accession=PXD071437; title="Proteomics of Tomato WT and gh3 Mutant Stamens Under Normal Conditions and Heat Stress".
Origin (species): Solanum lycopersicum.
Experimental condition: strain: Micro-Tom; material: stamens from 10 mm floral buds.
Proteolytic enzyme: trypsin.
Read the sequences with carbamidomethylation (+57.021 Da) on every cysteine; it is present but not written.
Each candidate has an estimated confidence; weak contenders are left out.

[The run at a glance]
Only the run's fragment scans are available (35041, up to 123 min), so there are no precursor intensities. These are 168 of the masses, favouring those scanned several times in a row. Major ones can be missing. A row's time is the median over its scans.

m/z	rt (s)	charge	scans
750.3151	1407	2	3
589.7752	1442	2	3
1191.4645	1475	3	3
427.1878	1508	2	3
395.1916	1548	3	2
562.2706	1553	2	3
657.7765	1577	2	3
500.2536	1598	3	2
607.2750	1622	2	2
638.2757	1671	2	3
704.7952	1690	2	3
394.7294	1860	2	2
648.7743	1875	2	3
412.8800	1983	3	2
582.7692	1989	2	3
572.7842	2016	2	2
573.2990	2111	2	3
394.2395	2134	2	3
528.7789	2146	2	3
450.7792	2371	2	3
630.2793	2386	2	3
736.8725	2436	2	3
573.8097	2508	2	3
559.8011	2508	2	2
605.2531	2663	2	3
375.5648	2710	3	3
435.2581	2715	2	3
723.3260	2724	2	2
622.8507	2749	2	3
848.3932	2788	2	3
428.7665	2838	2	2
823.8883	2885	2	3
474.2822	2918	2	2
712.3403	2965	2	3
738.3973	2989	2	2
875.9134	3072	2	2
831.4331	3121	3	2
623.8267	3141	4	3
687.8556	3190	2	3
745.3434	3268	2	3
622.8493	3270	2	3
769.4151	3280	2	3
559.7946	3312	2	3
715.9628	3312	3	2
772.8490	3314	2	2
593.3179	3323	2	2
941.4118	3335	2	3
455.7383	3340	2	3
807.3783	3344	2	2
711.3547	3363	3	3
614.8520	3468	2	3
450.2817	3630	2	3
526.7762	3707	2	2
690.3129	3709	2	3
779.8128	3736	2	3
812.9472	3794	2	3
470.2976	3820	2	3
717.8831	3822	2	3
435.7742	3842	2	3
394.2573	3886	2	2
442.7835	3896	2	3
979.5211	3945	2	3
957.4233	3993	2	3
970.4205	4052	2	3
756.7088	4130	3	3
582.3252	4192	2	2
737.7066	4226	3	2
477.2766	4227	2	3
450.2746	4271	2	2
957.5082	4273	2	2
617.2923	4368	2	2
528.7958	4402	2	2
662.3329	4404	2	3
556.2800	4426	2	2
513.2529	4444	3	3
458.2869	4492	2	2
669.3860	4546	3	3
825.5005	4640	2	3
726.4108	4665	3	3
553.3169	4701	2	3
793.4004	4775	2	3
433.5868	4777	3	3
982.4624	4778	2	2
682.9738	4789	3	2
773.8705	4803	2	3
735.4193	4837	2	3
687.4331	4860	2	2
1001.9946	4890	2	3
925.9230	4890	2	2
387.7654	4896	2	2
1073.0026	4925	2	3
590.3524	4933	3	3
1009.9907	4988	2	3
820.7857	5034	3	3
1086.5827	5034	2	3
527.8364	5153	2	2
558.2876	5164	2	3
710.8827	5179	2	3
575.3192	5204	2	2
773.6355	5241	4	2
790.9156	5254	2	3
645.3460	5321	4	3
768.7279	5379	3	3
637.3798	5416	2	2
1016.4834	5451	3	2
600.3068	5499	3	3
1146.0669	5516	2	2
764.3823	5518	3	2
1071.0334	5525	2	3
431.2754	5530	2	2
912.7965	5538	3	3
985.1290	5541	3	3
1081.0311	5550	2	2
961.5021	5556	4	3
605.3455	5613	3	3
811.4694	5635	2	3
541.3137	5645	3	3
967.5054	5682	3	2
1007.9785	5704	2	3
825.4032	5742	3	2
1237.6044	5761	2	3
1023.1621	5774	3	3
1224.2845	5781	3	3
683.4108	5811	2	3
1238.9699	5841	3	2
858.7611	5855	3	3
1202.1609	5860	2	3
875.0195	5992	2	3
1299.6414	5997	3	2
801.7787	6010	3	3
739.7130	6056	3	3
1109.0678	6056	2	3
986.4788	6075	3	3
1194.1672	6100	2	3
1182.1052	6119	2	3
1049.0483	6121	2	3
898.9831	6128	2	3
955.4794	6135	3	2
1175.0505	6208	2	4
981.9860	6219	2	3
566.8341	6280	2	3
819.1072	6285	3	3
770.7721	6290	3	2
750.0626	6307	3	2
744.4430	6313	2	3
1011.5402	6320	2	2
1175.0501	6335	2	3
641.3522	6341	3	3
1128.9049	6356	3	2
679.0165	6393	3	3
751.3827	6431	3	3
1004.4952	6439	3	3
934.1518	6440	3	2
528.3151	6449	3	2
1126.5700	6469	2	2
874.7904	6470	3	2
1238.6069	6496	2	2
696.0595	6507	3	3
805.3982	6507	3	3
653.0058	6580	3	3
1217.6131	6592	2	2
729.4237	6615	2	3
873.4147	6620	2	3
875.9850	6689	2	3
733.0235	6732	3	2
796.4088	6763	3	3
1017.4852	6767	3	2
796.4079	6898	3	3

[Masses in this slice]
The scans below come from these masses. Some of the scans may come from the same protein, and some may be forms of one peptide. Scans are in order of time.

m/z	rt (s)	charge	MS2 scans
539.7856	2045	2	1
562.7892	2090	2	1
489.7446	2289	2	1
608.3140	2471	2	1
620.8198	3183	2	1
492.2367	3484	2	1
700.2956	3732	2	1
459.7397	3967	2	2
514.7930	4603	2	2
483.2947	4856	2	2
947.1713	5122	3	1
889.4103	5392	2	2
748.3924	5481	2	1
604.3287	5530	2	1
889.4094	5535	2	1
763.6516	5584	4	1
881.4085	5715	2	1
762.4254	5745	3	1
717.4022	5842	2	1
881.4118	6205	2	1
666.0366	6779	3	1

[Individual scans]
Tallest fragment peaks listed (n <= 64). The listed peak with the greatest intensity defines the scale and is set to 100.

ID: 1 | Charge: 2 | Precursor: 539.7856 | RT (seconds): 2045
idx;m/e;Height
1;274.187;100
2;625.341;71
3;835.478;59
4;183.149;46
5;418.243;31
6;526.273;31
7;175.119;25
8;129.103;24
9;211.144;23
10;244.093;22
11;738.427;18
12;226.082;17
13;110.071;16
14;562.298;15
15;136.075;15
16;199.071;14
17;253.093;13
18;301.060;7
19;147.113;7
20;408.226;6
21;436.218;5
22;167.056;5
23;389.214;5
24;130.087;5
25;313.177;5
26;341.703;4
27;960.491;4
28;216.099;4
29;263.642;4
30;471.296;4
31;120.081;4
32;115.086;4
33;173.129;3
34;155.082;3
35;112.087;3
Putative peptide: ENPIVHDVR
ID confidence: almost certain
What each peak is: 274.187 = y2, 625.341 = y5, 835.478 = y7, 183.149 = int PI-CO, 418.243 = y7++, 526.273 = y4, 175.119 = y1, 211.144 = int PI, 244.093 = b2, 738.427 = y6, 226.082 = b2-H2O, 110.071 = imm. H, 562.298 = int PIVHD, 253.093 = int HD, 436.218 = b4-H2O, 389.214 = y3, 313.177 = y5++, 216.099 = a2, 263.642 = y4++, 112.087 = imm. R-NH3

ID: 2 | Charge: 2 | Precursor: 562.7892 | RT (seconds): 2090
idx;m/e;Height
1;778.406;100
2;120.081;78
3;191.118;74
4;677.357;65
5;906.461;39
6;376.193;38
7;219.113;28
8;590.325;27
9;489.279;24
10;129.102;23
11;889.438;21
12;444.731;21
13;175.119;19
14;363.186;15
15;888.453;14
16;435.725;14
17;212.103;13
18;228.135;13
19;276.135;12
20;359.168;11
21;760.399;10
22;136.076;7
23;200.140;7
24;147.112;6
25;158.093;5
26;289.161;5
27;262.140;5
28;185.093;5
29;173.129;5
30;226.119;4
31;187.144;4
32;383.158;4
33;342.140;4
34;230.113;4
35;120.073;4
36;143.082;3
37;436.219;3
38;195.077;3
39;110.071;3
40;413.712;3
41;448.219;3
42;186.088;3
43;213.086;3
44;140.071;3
Putative peptide: AFQTSTISNR
ID confidence: almost certain
What each peak is: 778.406 = y7, 120.081 = imm. F, 191.118 = a2, 677.357 = y6, 906.461 = y8, 376.193 = y3, 219.113 = b2, 590.325 = y5, 489.279 = y4, 889.438 = y8-NH3, 444.731 = y8-H2O++, 175.119 = y1, 888.453 = y8-H2O, 212.103 = int QT-H2O, 276.135 = int FQ, 359.168 = y3-NH3, 760.399 = y7-H2O, 158.093 = y1-NH3, 289.161 = y2, 230.113 = int QT, 448.219 = b4

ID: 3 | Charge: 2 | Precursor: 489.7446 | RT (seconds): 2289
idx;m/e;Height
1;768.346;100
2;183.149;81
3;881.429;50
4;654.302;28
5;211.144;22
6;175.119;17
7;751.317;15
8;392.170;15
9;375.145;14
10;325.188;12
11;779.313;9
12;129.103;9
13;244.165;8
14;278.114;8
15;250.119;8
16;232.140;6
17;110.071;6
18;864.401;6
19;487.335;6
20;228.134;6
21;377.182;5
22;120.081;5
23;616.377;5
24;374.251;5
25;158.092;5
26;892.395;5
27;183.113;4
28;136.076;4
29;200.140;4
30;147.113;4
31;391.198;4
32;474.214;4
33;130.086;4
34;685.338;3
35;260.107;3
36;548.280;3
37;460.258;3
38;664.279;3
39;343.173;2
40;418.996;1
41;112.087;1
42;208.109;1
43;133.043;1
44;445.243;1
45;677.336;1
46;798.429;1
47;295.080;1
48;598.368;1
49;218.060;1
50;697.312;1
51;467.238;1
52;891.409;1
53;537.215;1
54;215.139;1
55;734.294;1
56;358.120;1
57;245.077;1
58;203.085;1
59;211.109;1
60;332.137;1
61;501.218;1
Putative peptide: PLNYVCGR
ID confidence: almost certain
What each peak is: 768.346 = y6, 183.149 = a2, 881.429 = y7, 654.302 = y5, 211.144 = b2, 175.119 = y1, 751.317 = y6-NH3, 392.170 = y3, 375.145 = y3-NH3, 325.188 = b3, 278.114 = int NY, 250.119 = int NY-CO, 232.140 = y2, 864.401 = y7-NH3, 228.134 = int LN, 377.182 = int NYV, 158.092 = y1-NH3, 136.076 = imm. Y, 200.140 = int LN-CO, 391.198 = int LNY, 474.214 = y4-NH3, 260.107 = int VC, 112.087 = imm. R-NH3, 133.043 = imm. C(cam), 218.060 = int CG, 537.215 = int NYVC

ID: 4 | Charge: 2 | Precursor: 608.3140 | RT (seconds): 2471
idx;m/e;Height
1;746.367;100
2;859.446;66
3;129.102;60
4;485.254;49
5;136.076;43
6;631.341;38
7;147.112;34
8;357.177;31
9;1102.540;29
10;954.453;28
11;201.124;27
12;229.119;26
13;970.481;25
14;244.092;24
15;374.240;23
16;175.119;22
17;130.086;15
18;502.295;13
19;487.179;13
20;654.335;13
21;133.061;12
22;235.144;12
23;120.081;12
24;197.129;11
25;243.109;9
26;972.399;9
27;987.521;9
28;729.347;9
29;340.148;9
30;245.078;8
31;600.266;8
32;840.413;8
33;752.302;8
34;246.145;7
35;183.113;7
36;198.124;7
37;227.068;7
Putative peptide: LDQIDEQNLK
ID confidence: almost certain
What each peak is: 746.367 = y6, 859.446 = y7, 129.102 = y1-H2O, 485.254 = y8-H2O++, 631.341 = y5, 147.112 = y1, 357.177 = b3, 1102.540 = y9, 201.124 = a2, 229.119 = b2, 970.481 = y8-NH3, 244.092 = int DQ, 374.240 = y3, 130.086 = y1-NH3, 502.295 = y4, 487.179 = int DEQN, 243.109 = int QN, 987.521 = y8, 729.347 = y6-NH3, 340.148 = b3-NH3, 245.078 = int DE, 227.068 = int DE-H2O

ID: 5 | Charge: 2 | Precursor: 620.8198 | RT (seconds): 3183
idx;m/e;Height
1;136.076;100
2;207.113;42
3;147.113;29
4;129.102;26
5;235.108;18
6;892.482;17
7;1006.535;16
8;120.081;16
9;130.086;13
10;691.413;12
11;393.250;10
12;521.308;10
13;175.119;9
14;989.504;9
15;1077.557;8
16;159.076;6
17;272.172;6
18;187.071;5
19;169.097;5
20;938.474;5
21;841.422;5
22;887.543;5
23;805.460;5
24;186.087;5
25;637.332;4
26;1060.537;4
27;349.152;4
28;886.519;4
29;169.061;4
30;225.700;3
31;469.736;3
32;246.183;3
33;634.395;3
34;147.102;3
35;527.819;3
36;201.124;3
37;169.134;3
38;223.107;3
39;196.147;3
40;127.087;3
Putative peptide: YANSNGLQFVK
ID confidence: almost certain
What each peak is: 136.076 = imm. Y, 207.113 = a2, 147.113 = y1, 129.102 = y1-H2O, 235.108 = b2, 892.482 = y8, 1006.535 = y9, 120.081 = imm. F, 130.086 = y1-NH3, 691.413 = y6, 393.250 = y3, 521.308 = y4, 989.504 = y9-NH3, 1077.557 = y10, 805.460 = y7, 186.087 = int AN, 1060.537 = y10-NH3, 349.152 = b3, 246.183 = y2, 634.395 = y5

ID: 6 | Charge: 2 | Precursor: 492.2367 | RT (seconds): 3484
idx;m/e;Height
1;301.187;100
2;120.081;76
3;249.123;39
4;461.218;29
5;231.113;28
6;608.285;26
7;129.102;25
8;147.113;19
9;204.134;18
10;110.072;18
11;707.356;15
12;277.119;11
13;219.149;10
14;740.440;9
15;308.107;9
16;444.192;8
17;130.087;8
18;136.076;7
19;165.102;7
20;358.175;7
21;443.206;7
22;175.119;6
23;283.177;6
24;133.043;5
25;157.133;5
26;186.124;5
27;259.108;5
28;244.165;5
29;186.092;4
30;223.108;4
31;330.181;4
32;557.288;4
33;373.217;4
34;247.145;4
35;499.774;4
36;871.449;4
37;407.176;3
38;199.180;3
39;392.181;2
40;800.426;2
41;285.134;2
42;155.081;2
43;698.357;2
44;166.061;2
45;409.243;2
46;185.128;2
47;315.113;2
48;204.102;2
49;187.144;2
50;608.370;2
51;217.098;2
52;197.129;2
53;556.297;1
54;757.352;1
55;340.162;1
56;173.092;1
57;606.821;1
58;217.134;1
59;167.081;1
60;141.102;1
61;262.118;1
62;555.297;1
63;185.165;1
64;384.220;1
Putative peptide: EFVFCPGK
ID confidence: almost certain
What each peak is: 301.187 = y3, 120.081 = imm. F, 249.123 = a2, 461.218 = y4, 231.113 = y4++, 608.285 = y5, 129.102 = y1-H2O, 147.113 = y1, 204.134 = y2, 707.356 = y6, 277.119 = b2, 219.149 = int FV-CO, 308.107 = int FC, 444.192 = y4-NH3, 130.087 = y1-NH3, 358.175 = b3-H2O, 443.206 = y4-H2O, 283.177 = y3-H2O, 133.043 = imm. C(cam), 186.124 = y2-H2O, 259.108 = b2-H2O, 247.145 = int FV, 407.176 = int VFC, 155.081 = int PG, 315.113 = int CPG

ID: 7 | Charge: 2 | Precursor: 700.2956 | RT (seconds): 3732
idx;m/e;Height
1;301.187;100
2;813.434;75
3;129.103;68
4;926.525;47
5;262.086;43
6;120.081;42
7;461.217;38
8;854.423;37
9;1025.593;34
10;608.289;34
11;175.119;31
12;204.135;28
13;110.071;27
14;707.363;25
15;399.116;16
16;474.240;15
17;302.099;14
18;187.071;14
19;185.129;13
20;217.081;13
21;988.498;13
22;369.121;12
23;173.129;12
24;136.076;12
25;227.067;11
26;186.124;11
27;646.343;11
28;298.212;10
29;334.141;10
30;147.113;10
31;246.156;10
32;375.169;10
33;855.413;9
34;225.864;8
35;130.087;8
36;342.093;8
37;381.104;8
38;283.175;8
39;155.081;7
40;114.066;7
Relative to scan 6, the neutral mass is about 416.12 Da heavier. Recurring here: scan 6's y1, y2, y3, y4, y5 and y6.
Putative peptide: EDDGEFVFCPGK
ID confidence: almost certain
What each peak is: 301.187 = y3, 129.103 = y1-H2O, 120.081 = imm. F, 461.217 = y4, 854.423 = y7, 608.289 = y5, 204.135 = y2, 707.363 = y6, 399.116 = b4-H2O, 302.099 = int DGE, 187.071 = int GE, 217.081 = a2, 227.067 = b2-H2O, 186.124 = y2-H2O, 334.141 = int GEF, 147.113 = y1, 130.087 = y1-NH3, 342.093 = b3-H2O, 283.175 = y3-H2O, 155.081 = int PG

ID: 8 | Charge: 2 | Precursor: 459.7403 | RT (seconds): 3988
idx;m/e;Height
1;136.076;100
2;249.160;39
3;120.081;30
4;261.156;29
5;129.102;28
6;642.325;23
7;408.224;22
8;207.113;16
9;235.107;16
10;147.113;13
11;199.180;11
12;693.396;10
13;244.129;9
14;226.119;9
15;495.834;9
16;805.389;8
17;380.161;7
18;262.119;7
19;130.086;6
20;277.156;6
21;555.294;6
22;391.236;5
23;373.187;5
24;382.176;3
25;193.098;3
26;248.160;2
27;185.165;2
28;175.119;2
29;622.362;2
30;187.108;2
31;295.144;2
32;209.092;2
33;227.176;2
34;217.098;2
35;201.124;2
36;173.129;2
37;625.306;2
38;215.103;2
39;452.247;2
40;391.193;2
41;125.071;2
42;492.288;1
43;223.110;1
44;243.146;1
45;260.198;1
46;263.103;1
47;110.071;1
Putative peptide: LYSFFNK
ID confidence: almost certain
What each peak is: 136.076 = imm. Y, 249.160 = a2, 120.081 = imm. F, 261.156 = y2, 129.102 = y1-H2O, 642.325 = y5, 408.224 = y3, 207.113 = int SF-CO, 235.107 = int SF, 147.113 = y1, 244.129 = y2-NH3, 805.389 = y6, 262.119 = int FN, 130.086 = y1-NH3, 277.156 = b2, 555.294 = y4, 382.176 = int SFF, 295.144 = int FF, 217.098 = int SF-H2O, 243.146 = y2-H2O

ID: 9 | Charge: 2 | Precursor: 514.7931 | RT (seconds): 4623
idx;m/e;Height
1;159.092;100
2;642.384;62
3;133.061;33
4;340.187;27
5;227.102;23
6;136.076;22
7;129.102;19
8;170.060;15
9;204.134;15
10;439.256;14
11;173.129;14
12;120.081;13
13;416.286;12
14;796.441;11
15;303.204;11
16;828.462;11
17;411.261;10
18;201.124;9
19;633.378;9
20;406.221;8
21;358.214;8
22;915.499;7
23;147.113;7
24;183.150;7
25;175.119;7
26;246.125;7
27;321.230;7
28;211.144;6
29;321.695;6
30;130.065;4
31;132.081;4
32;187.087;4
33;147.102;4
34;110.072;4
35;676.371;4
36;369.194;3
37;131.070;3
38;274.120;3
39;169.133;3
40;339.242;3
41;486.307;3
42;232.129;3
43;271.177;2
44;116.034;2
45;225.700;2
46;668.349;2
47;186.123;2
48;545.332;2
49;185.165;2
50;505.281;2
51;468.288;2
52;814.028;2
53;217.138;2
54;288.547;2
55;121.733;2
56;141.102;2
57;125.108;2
Putative peptide: LSWPELVGK
ID confidence: almost certain
What each peak is: 159.092 = imm. W, 642.384 = y6, 340.187 = int PEL, 227.102 = int PE, 129.102 = y1-H2O, 204.134 = y2, 439.256 = int PELV, 173.129 = a2, 416.286 = y4, 303.204 = y3, 828.462 = y7, 201.124 = b2, 406.221 = y7-NH3++, 915.499 = y8, 147.113 = y1, 246.125 = int SW-CO, 321.695 = y6++, 369.194 = b3-H2O, 274.120 = int SW, 186.123 = y2-H2O, 545.332 = y5

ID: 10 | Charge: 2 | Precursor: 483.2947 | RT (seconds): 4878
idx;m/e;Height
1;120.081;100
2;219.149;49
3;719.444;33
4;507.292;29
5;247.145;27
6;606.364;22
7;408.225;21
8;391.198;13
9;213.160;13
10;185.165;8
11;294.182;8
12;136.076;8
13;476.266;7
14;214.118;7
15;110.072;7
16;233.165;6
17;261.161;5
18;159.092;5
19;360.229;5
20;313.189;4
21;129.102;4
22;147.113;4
Putative peptide: VFLVVNFK
ID confidence: almost certain
What each peak is: 120.081 = imm. F, 219.149 = a2, 719.444 = y6, 507.292 = y4, 247.145 = b2, 606.364 = y5, 408.225 = y3, 391.198 = y3-NH3, 213.160 = int LV, 185.165 = int LV-CO, 294.182 = y2, 214.118 = int VN, 233.165 = int FL-CO, 261.161 = int FL, 360.229 = b3, 313.189 = int VVN, 129.102 = y1-H2O, 147.113 = y1

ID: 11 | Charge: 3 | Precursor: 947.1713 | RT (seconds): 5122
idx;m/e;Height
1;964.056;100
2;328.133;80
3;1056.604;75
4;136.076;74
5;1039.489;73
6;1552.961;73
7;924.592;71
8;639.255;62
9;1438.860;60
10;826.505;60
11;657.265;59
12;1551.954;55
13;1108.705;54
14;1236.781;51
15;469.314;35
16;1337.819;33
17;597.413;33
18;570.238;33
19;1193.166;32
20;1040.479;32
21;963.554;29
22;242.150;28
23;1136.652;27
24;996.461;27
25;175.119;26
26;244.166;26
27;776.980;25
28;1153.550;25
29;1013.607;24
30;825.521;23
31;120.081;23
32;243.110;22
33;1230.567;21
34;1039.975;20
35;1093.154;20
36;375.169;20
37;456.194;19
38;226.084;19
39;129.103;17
Putative peptide: not identified

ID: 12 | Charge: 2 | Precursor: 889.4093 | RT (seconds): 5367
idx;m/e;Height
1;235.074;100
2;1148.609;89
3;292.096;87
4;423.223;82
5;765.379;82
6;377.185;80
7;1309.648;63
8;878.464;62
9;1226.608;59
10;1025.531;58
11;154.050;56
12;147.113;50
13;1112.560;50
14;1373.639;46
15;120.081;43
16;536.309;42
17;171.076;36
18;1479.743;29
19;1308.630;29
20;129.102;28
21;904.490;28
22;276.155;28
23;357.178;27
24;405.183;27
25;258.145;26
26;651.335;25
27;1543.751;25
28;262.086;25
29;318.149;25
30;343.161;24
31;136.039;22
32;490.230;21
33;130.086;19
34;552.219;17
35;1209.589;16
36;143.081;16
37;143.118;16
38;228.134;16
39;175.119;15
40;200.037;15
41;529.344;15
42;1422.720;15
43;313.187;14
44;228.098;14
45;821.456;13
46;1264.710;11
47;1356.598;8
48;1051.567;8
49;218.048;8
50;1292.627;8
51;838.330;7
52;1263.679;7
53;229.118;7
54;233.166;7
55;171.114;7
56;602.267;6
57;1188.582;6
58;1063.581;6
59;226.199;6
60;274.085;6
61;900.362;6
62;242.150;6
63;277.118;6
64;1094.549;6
Putative peptide: SM(+15.99)GIM(+15.99)NSFINDIFEK
ID confidence: almost certain
What each peak is: 235.074 = b2, 292.096 = b3, 423.223 = y3, 765.379 = y6, 377.185 = a4, 1309.648 = y11-CH4SO, 878.464 = y7, 1226.608 = y10, 1025.531 = y8, 147.113 = y1, 1112.560 = y9, 1373.639 = y11, 120.081 = imm. F, 536.309 = y4, 171.076 = b2-CH4SO, 1479.743 = y13-CH4SO, 129.102 = y1-H2O, 276.155 = y2, 405.183 = b4, 258.145 = y2-H2O, 651.335 = y5, 1543.751 = y13, 262.086 = int M(+15.99)N, 318.149 = int M(+15.99)GI, 343.161 = int IND, 490.230 = int FIND, 130.086 = y1-NH3, 552.219 = b5, 1209.589 = y10-NH3, 143.118 = int GI-CO, 228.134 = int IN, 1422.720 = y12-CH4SO, 228.098 = b3-CH4SO, 1356.598 = y11-NH3, 229.118 = int DI, 171.114 = int GI, 274.085 = b3-H2O, 900.362 = b8, 277.118 = int FE, 1094.549 = y9-H2O

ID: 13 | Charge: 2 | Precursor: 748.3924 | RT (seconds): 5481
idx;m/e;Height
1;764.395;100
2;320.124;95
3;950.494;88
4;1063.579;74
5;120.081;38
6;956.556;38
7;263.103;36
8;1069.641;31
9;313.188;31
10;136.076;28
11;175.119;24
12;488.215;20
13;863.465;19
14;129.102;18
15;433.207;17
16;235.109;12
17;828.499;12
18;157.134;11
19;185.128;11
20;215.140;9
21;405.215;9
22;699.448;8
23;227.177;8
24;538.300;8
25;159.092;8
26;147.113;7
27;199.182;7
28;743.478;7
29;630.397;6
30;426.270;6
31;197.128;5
Putative peptide: DFGLISVPEISYR
ID confidence: almost certain
What each peak is: 764.395 = y6, 320.124 = b3, 950.494 = y8, 1063.579 = y9, 120.081 = imm. F, 263.103 = b2, 136.076 = imm. Y, 175.119 = y1, 863.465 = y7, 433.207 = b4, 235.109 = a2, 405.215 = a4, 227.177 = int LI, 538.300 = y4, 199.182 = int LI-CO, 197.128 = int VP

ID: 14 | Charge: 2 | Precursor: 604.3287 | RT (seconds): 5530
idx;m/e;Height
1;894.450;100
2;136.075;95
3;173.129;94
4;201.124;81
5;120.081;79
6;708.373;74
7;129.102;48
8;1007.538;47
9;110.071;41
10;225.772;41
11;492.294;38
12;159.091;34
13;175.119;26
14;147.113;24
Putative peptide: SILWTDFGLR
ID confidence: almost certain
What each peak is: 894.450 = y7, 173.129 = a2, 201.124 = b2, 120.081 = imm. F, 708.373 = y6, 1007.538 = y8, 492.294 = y4, 159.091 = imm. W, 175.119 = y1

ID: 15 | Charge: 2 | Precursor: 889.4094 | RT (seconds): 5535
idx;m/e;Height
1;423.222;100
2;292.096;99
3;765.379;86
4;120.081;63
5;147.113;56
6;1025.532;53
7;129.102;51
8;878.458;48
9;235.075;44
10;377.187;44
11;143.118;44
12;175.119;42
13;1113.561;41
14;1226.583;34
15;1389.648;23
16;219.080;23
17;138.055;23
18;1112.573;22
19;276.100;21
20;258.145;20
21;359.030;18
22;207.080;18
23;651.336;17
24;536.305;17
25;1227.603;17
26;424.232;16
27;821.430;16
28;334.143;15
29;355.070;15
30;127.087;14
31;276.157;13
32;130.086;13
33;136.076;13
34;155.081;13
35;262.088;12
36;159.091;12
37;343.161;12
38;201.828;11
The same precursor as scan 12, but 3 min later. Recurring here: that scan's y2, y3, y4, y5, y6, y7, y8 and y9.
Putative peptide: SM(+15.99)GIM(+15.99)NSFINDIFEK
ID confidence: almost certain
What each peak is: 423.222 = y3, 292.096 = b3, 765.379 = y6, 120.081 = imm. F, 147.113 = y1, 1025.532 = y8, 129.102 = y1-H2O, 878.458 = y7, 235.075 = b2, 1112.573 = y9, 258.145 = y2-H2O, 207.080 = a2, 651.336 = y5, 536.305 = y4, 276.157 = y2, 130.086 = y1-NH3, 343.161 = int IND

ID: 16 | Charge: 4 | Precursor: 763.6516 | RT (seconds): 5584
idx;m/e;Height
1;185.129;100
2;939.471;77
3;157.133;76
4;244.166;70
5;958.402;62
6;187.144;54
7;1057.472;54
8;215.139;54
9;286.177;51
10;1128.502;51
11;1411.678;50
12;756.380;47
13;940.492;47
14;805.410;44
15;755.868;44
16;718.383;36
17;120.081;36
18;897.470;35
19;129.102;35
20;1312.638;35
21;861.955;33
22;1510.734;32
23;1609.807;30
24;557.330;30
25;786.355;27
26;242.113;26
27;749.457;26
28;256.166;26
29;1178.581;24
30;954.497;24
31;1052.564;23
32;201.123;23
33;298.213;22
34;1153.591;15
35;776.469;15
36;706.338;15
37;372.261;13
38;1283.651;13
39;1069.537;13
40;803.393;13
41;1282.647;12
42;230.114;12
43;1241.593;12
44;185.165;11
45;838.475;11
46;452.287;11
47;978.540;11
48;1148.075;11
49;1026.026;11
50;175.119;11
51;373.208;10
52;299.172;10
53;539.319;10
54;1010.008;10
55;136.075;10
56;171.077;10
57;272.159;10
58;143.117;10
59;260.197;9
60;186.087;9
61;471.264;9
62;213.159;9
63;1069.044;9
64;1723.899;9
Putative peptide: LAISTALSSATQNAIVVEEFDDKFEKPK
ID confidence: almost certain
What each peak is: 185.129 = b2, 157.133 = a2, 244.166 = y2, 286.177 = int TAL, 1411.678 = y11, 805.410 = y13++, 755.868 = y12++, 120.081 = imm. F, 897.470 = y15++, 129.102 = y1-H2O, 861.955 = y14++, 1510.734 = y12, 1609.807 = y13, 557.330 = b6, 954.497 = y16++, 201.123 = int IS, 298.213 = b3, 1153.591 = y9, 776.469 = y6, 706.338 = y11++, 372.261 = y3, 1283.651 = y23++, 1069.537 = y18++ 13C, 1282.647 = y10, 230.114 = int TQ, 185.165 = int IV-CO, 1148.075 = y20++, 373.208 = int AIST, 299.172 = int NAI, 539.319 = b6-H2O, 1010.008 = y17-NH3++, 272.159 = int AIS, 186.087 = int NA, 213.159 = int IV, 1069.044 = y18++

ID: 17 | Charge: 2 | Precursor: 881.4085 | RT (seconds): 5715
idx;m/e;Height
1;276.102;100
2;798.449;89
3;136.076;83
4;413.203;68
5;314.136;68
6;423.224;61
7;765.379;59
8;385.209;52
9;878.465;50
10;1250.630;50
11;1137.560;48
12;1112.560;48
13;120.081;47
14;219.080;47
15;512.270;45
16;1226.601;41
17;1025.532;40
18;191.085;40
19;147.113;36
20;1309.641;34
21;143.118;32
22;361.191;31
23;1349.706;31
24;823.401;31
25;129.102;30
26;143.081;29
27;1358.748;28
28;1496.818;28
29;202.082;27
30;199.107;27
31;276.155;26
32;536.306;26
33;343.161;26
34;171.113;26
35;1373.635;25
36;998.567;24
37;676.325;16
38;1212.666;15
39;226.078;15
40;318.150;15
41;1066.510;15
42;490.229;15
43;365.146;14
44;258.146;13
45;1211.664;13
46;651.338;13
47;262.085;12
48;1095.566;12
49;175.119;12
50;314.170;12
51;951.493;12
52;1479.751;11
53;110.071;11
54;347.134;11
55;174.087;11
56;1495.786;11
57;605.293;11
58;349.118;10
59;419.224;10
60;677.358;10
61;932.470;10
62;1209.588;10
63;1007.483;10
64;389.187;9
Compared with scan 12, the neutral mass is about 16.00 Da lighter. The peaks in common include scan 12's y4, y5, y6, y7, y8, y9, y10 and y11. Shifted by that mass: scan 12's b3 to 276.102, b4 to 389.187.
Putative peptide: SMGIM(+15.99)NSFINDIFEK
ID confidence: almost certain
What each peak is: 276.102 = b3, 423.224 = y3, 765.379 = y6, 878.465 = y7, 1112.560 = y9, 120.081 = imm. F, 219.080 = b2, 1226.601 = y10, 1025.532 = y8, 191.085 = a2, 147.113 = y1, 1309.641 = y11-CH4SO, 361.191 = a4, 129.102 = y1-H2O, 276.155 = y2, 536.306 = y4, 343.161 = int IND, 1373.635 = y11, 318.150 = int GIM(+15.99), 490.229 = int FIND, 258.146 = y2-H2O, 651.338 = y5, 1479.751 = y13-CH4SO, 605.293 = y10-NH3++, 349.118 = int M(+15.99)NS, 1209.588 = y10-NH3, 389.187 = b4

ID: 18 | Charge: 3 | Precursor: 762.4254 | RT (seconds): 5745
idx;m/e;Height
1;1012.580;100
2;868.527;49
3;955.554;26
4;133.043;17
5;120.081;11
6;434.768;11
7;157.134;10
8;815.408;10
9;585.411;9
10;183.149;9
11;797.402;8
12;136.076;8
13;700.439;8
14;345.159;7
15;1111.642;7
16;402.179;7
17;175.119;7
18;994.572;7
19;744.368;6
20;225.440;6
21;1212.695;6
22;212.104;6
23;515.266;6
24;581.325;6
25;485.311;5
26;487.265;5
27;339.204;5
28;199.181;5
Putative peptide: TGSVDVLM(+15.99)ELLRSDPIIVRR
ID confidence: less likely
What each peak is: 868.527 = y7, 955.554 = y8, 434.768 = y7++, 815.408 = b15++, 1111.642 = y9, 175.119 = y1

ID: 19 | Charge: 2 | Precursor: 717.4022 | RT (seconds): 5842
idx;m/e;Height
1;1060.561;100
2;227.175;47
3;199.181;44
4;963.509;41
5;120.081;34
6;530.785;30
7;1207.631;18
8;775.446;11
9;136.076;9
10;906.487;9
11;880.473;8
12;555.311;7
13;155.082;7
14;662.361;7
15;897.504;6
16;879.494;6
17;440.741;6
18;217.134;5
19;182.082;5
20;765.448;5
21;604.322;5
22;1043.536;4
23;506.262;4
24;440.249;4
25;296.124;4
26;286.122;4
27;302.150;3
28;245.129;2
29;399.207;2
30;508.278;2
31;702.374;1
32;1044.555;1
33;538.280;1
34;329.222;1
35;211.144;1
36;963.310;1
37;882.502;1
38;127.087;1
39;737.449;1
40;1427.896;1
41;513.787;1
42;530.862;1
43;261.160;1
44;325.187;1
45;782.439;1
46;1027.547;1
Putative peptide: LLFPGMIRPLNY
ID confidence: almost certain
What each peak is: 1060.561 = y9, 227.175 = b2, 199.181 = a2, 963.509 = y8, 120.081 = imm. F, 530.785 = y9++, 1207.631 = y10, 775.446 = y6, 136.076 = imm. Y, 906.487 = y7, 555.311 = int PGMIR, 155.082 = int PG, 662.361 = y5, 217.134 = int FP-CO, 182.082 = y1, 604.322 = y10++, 1043.536 = y9-NH3, 506.262 = y4, 296.124 = y2, 286.122 = int PGM, 302.150 = int FPG, 245.129 = int FP, 399.207 = int PGMI, 211.144 = int PL, 127.087 = int PG-CO, 261.160 = int LF, 325.187 = int PLN

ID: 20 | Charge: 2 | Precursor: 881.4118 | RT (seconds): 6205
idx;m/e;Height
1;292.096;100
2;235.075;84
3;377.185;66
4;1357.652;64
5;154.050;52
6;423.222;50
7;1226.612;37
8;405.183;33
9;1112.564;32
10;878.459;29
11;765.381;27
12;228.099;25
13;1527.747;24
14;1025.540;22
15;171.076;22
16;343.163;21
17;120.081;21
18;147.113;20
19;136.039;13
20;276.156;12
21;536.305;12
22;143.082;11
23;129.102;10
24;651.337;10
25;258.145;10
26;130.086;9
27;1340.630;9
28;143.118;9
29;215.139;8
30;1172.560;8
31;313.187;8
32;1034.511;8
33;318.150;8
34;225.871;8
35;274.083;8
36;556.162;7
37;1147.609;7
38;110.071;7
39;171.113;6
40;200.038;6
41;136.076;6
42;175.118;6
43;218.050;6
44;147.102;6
The same precursor as scan 17, but 8 min later. A modification may sit on another residue here, which would move the fragments between the two sites. Shared peaks include scan 17's y3, y4, y5, y6, y7, y8, y9 and y10.
Putative peptide: SM(+15.99)GIMNSFINDIFEK
ID confidence: almost certain
What each peak is: 292.096 = b3, 235.075 = b2, 377.185 = a4, 1357.652 = y11, 423.222 = y3, 1226.612 = y10, 405.183 = b4, 1112.564 = y9, 878.459 = y7, 765.381 = y6, 228.099 = b3-CH4SO, 1527.747 = y13, 1025.540 = y8, 171.076 = b2-CH4SO, 343.163 = int IND, 120.081 = imm. F, 147.113 = y1, 276.156 = y2, 536.305 = y4, 129.102 = y1-H2O, 651.337 = y5, 258.145 = y2-H2O, 130.086 = y1-NH3, 1340.630 = y11-NH3, 143.118 = int GI-CO, 318.150 = int M(+15.99)GI, 274.083 = b3-H2O, 171.113 = int GI

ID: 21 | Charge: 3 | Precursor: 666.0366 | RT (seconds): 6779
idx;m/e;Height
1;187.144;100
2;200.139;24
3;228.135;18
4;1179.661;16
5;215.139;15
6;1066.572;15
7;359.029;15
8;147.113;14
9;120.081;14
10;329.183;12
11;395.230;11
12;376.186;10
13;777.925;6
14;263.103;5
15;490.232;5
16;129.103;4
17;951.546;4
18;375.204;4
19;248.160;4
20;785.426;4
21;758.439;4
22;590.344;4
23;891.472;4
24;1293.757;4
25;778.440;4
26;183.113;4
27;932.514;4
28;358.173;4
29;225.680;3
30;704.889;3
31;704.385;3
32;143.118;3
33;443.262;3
Putative peptide: TLNLFDILDSEKLVFTK
ID confidence: almost certain
What each peak is: 187.144 = a2, 200.139 = int LN-CO, 228.135 = int LN, 1179.661 = y10, 215.139 = b2, 1066.572 = y9, 147.113 = y1, 120.081 = imm. F, 329.183 = b3, 395.230 = y3, 376.186 = int LFD, 777.925 = y13++, 263.103 = int FD, 490.232 = int NLFD, 129.103 = y1-H2O, 951.546 = y8, 375.204 = int NLF, 248.160 = y2, 590.344 = y10++, 891.472 = y15++, 704.889 = y12++ 13C, 704.385 = y12++

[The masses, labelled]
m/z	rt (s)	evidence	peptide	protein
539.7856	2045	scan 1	ENPIVHDVR	Uncharacterized protein (A0A3Q7I877)
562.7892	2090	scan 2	AFQTSTISNR	nad5
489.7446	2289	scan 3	PLNYVCGR	Uncharacterized protein (A0A3Q7I877)
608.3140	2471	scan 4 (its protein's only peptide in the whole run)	LDQIDEQNLK	Long-chain-alcohol oxidase (A0A3Q7IDN1) (rests on one peptide)
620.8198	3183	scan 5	YANSNGLQFVK	Photosystem II reaction center Psb28 protein (A0A3Q7I5F4)
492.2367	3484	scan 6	EFVFCPGK	Uncharacterized protein (A0A3Q7I877)
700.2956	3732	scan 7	EDDGEFVFCPGK	Uncharacterized protein (A0A3Q7I877)
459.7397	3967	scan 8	LYSFFNK	nad5
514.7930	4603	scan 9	LSWPELVGK	Uncharacterized protein (A0A3Q7I877)
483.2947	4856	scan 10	VFLVVNFK	Uncharacterized protein (A0A3Q7I877)
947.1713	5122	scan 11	unassigned	-
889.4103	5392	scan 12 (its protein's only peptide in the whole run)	SM(+15.99)GIM(+15.99)NSFINDIFEK	H2B-2 (or a close relative) (rests on one peptide)
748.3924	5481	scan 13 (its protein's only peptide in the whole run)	DFGLISVPEISYR	PPM-type phosphatase domain-containing protein (A0A3Q7GXV7) (rests on one peptide)
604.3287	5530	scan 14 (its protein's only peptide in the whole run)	SILWTDFGLR	Mannosyl-oligosaccharide glucosidase (A0A3Q7GIC3) (rests on one peptide)
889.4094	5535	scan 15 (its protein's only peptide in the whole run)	SM(+15.99)GIM(+15.99)NSFINDIFEK	H2B-2 (or a close relative) (rests on one peptide)
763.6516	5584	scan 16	LAISTALSSATQNAIVVEEFDDKFEKPK	Large ribosomal subunit protein uL4c (A0A3Q7HGB5)
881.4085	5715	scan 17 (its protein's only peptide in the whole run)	SMGIM(+15.99)NSFINDIFEK	H2B-2 (or a close relative) (rests on one peptide)
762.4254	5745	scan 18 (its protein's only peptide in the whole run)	TGSVDVLM(+15.99)ELLRSDPIIVRR (only a guess)	PGG domain-containing protein (A0A3Q7EJU8), if the peptide is right (rests on one peptide)
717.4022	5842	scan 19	LLFPGMIRPLNY	Uncharacterized protein (A0A3Q7I877)
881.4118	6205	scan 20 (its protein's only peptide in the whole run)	SM(+15.99)GIMNSFINDIFEK	H2B-2 (or a close relative) (rests on one peptide)
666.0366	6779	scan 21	TLNLFDILDSEKLVFTK	Large ribosomal subunit protein uL4c (A0A3Q7HGB5)

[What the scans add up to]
- Scans 1, 3, 6, 7, 9, 10 and 19: 7 peptides of Uncharacterized protein (A0A3Q7I877). These scans cover residues 43-63 and 75-107 of its 117 residues.
- Scans 2 and 8: 2 peptides of NADH-ubiquinone oxidoreductase chain 5 (nad5, A0A290WKZ6). These scans cover residues 545-561 of its 669 residues.
- Scans 16 and 21: 2 peptides of Large ribosomal subunit protein uL4c (LOC101254712, A0A3Q7HGB5). These scans cover residues 157-184 and 231-247 of its 288 residues.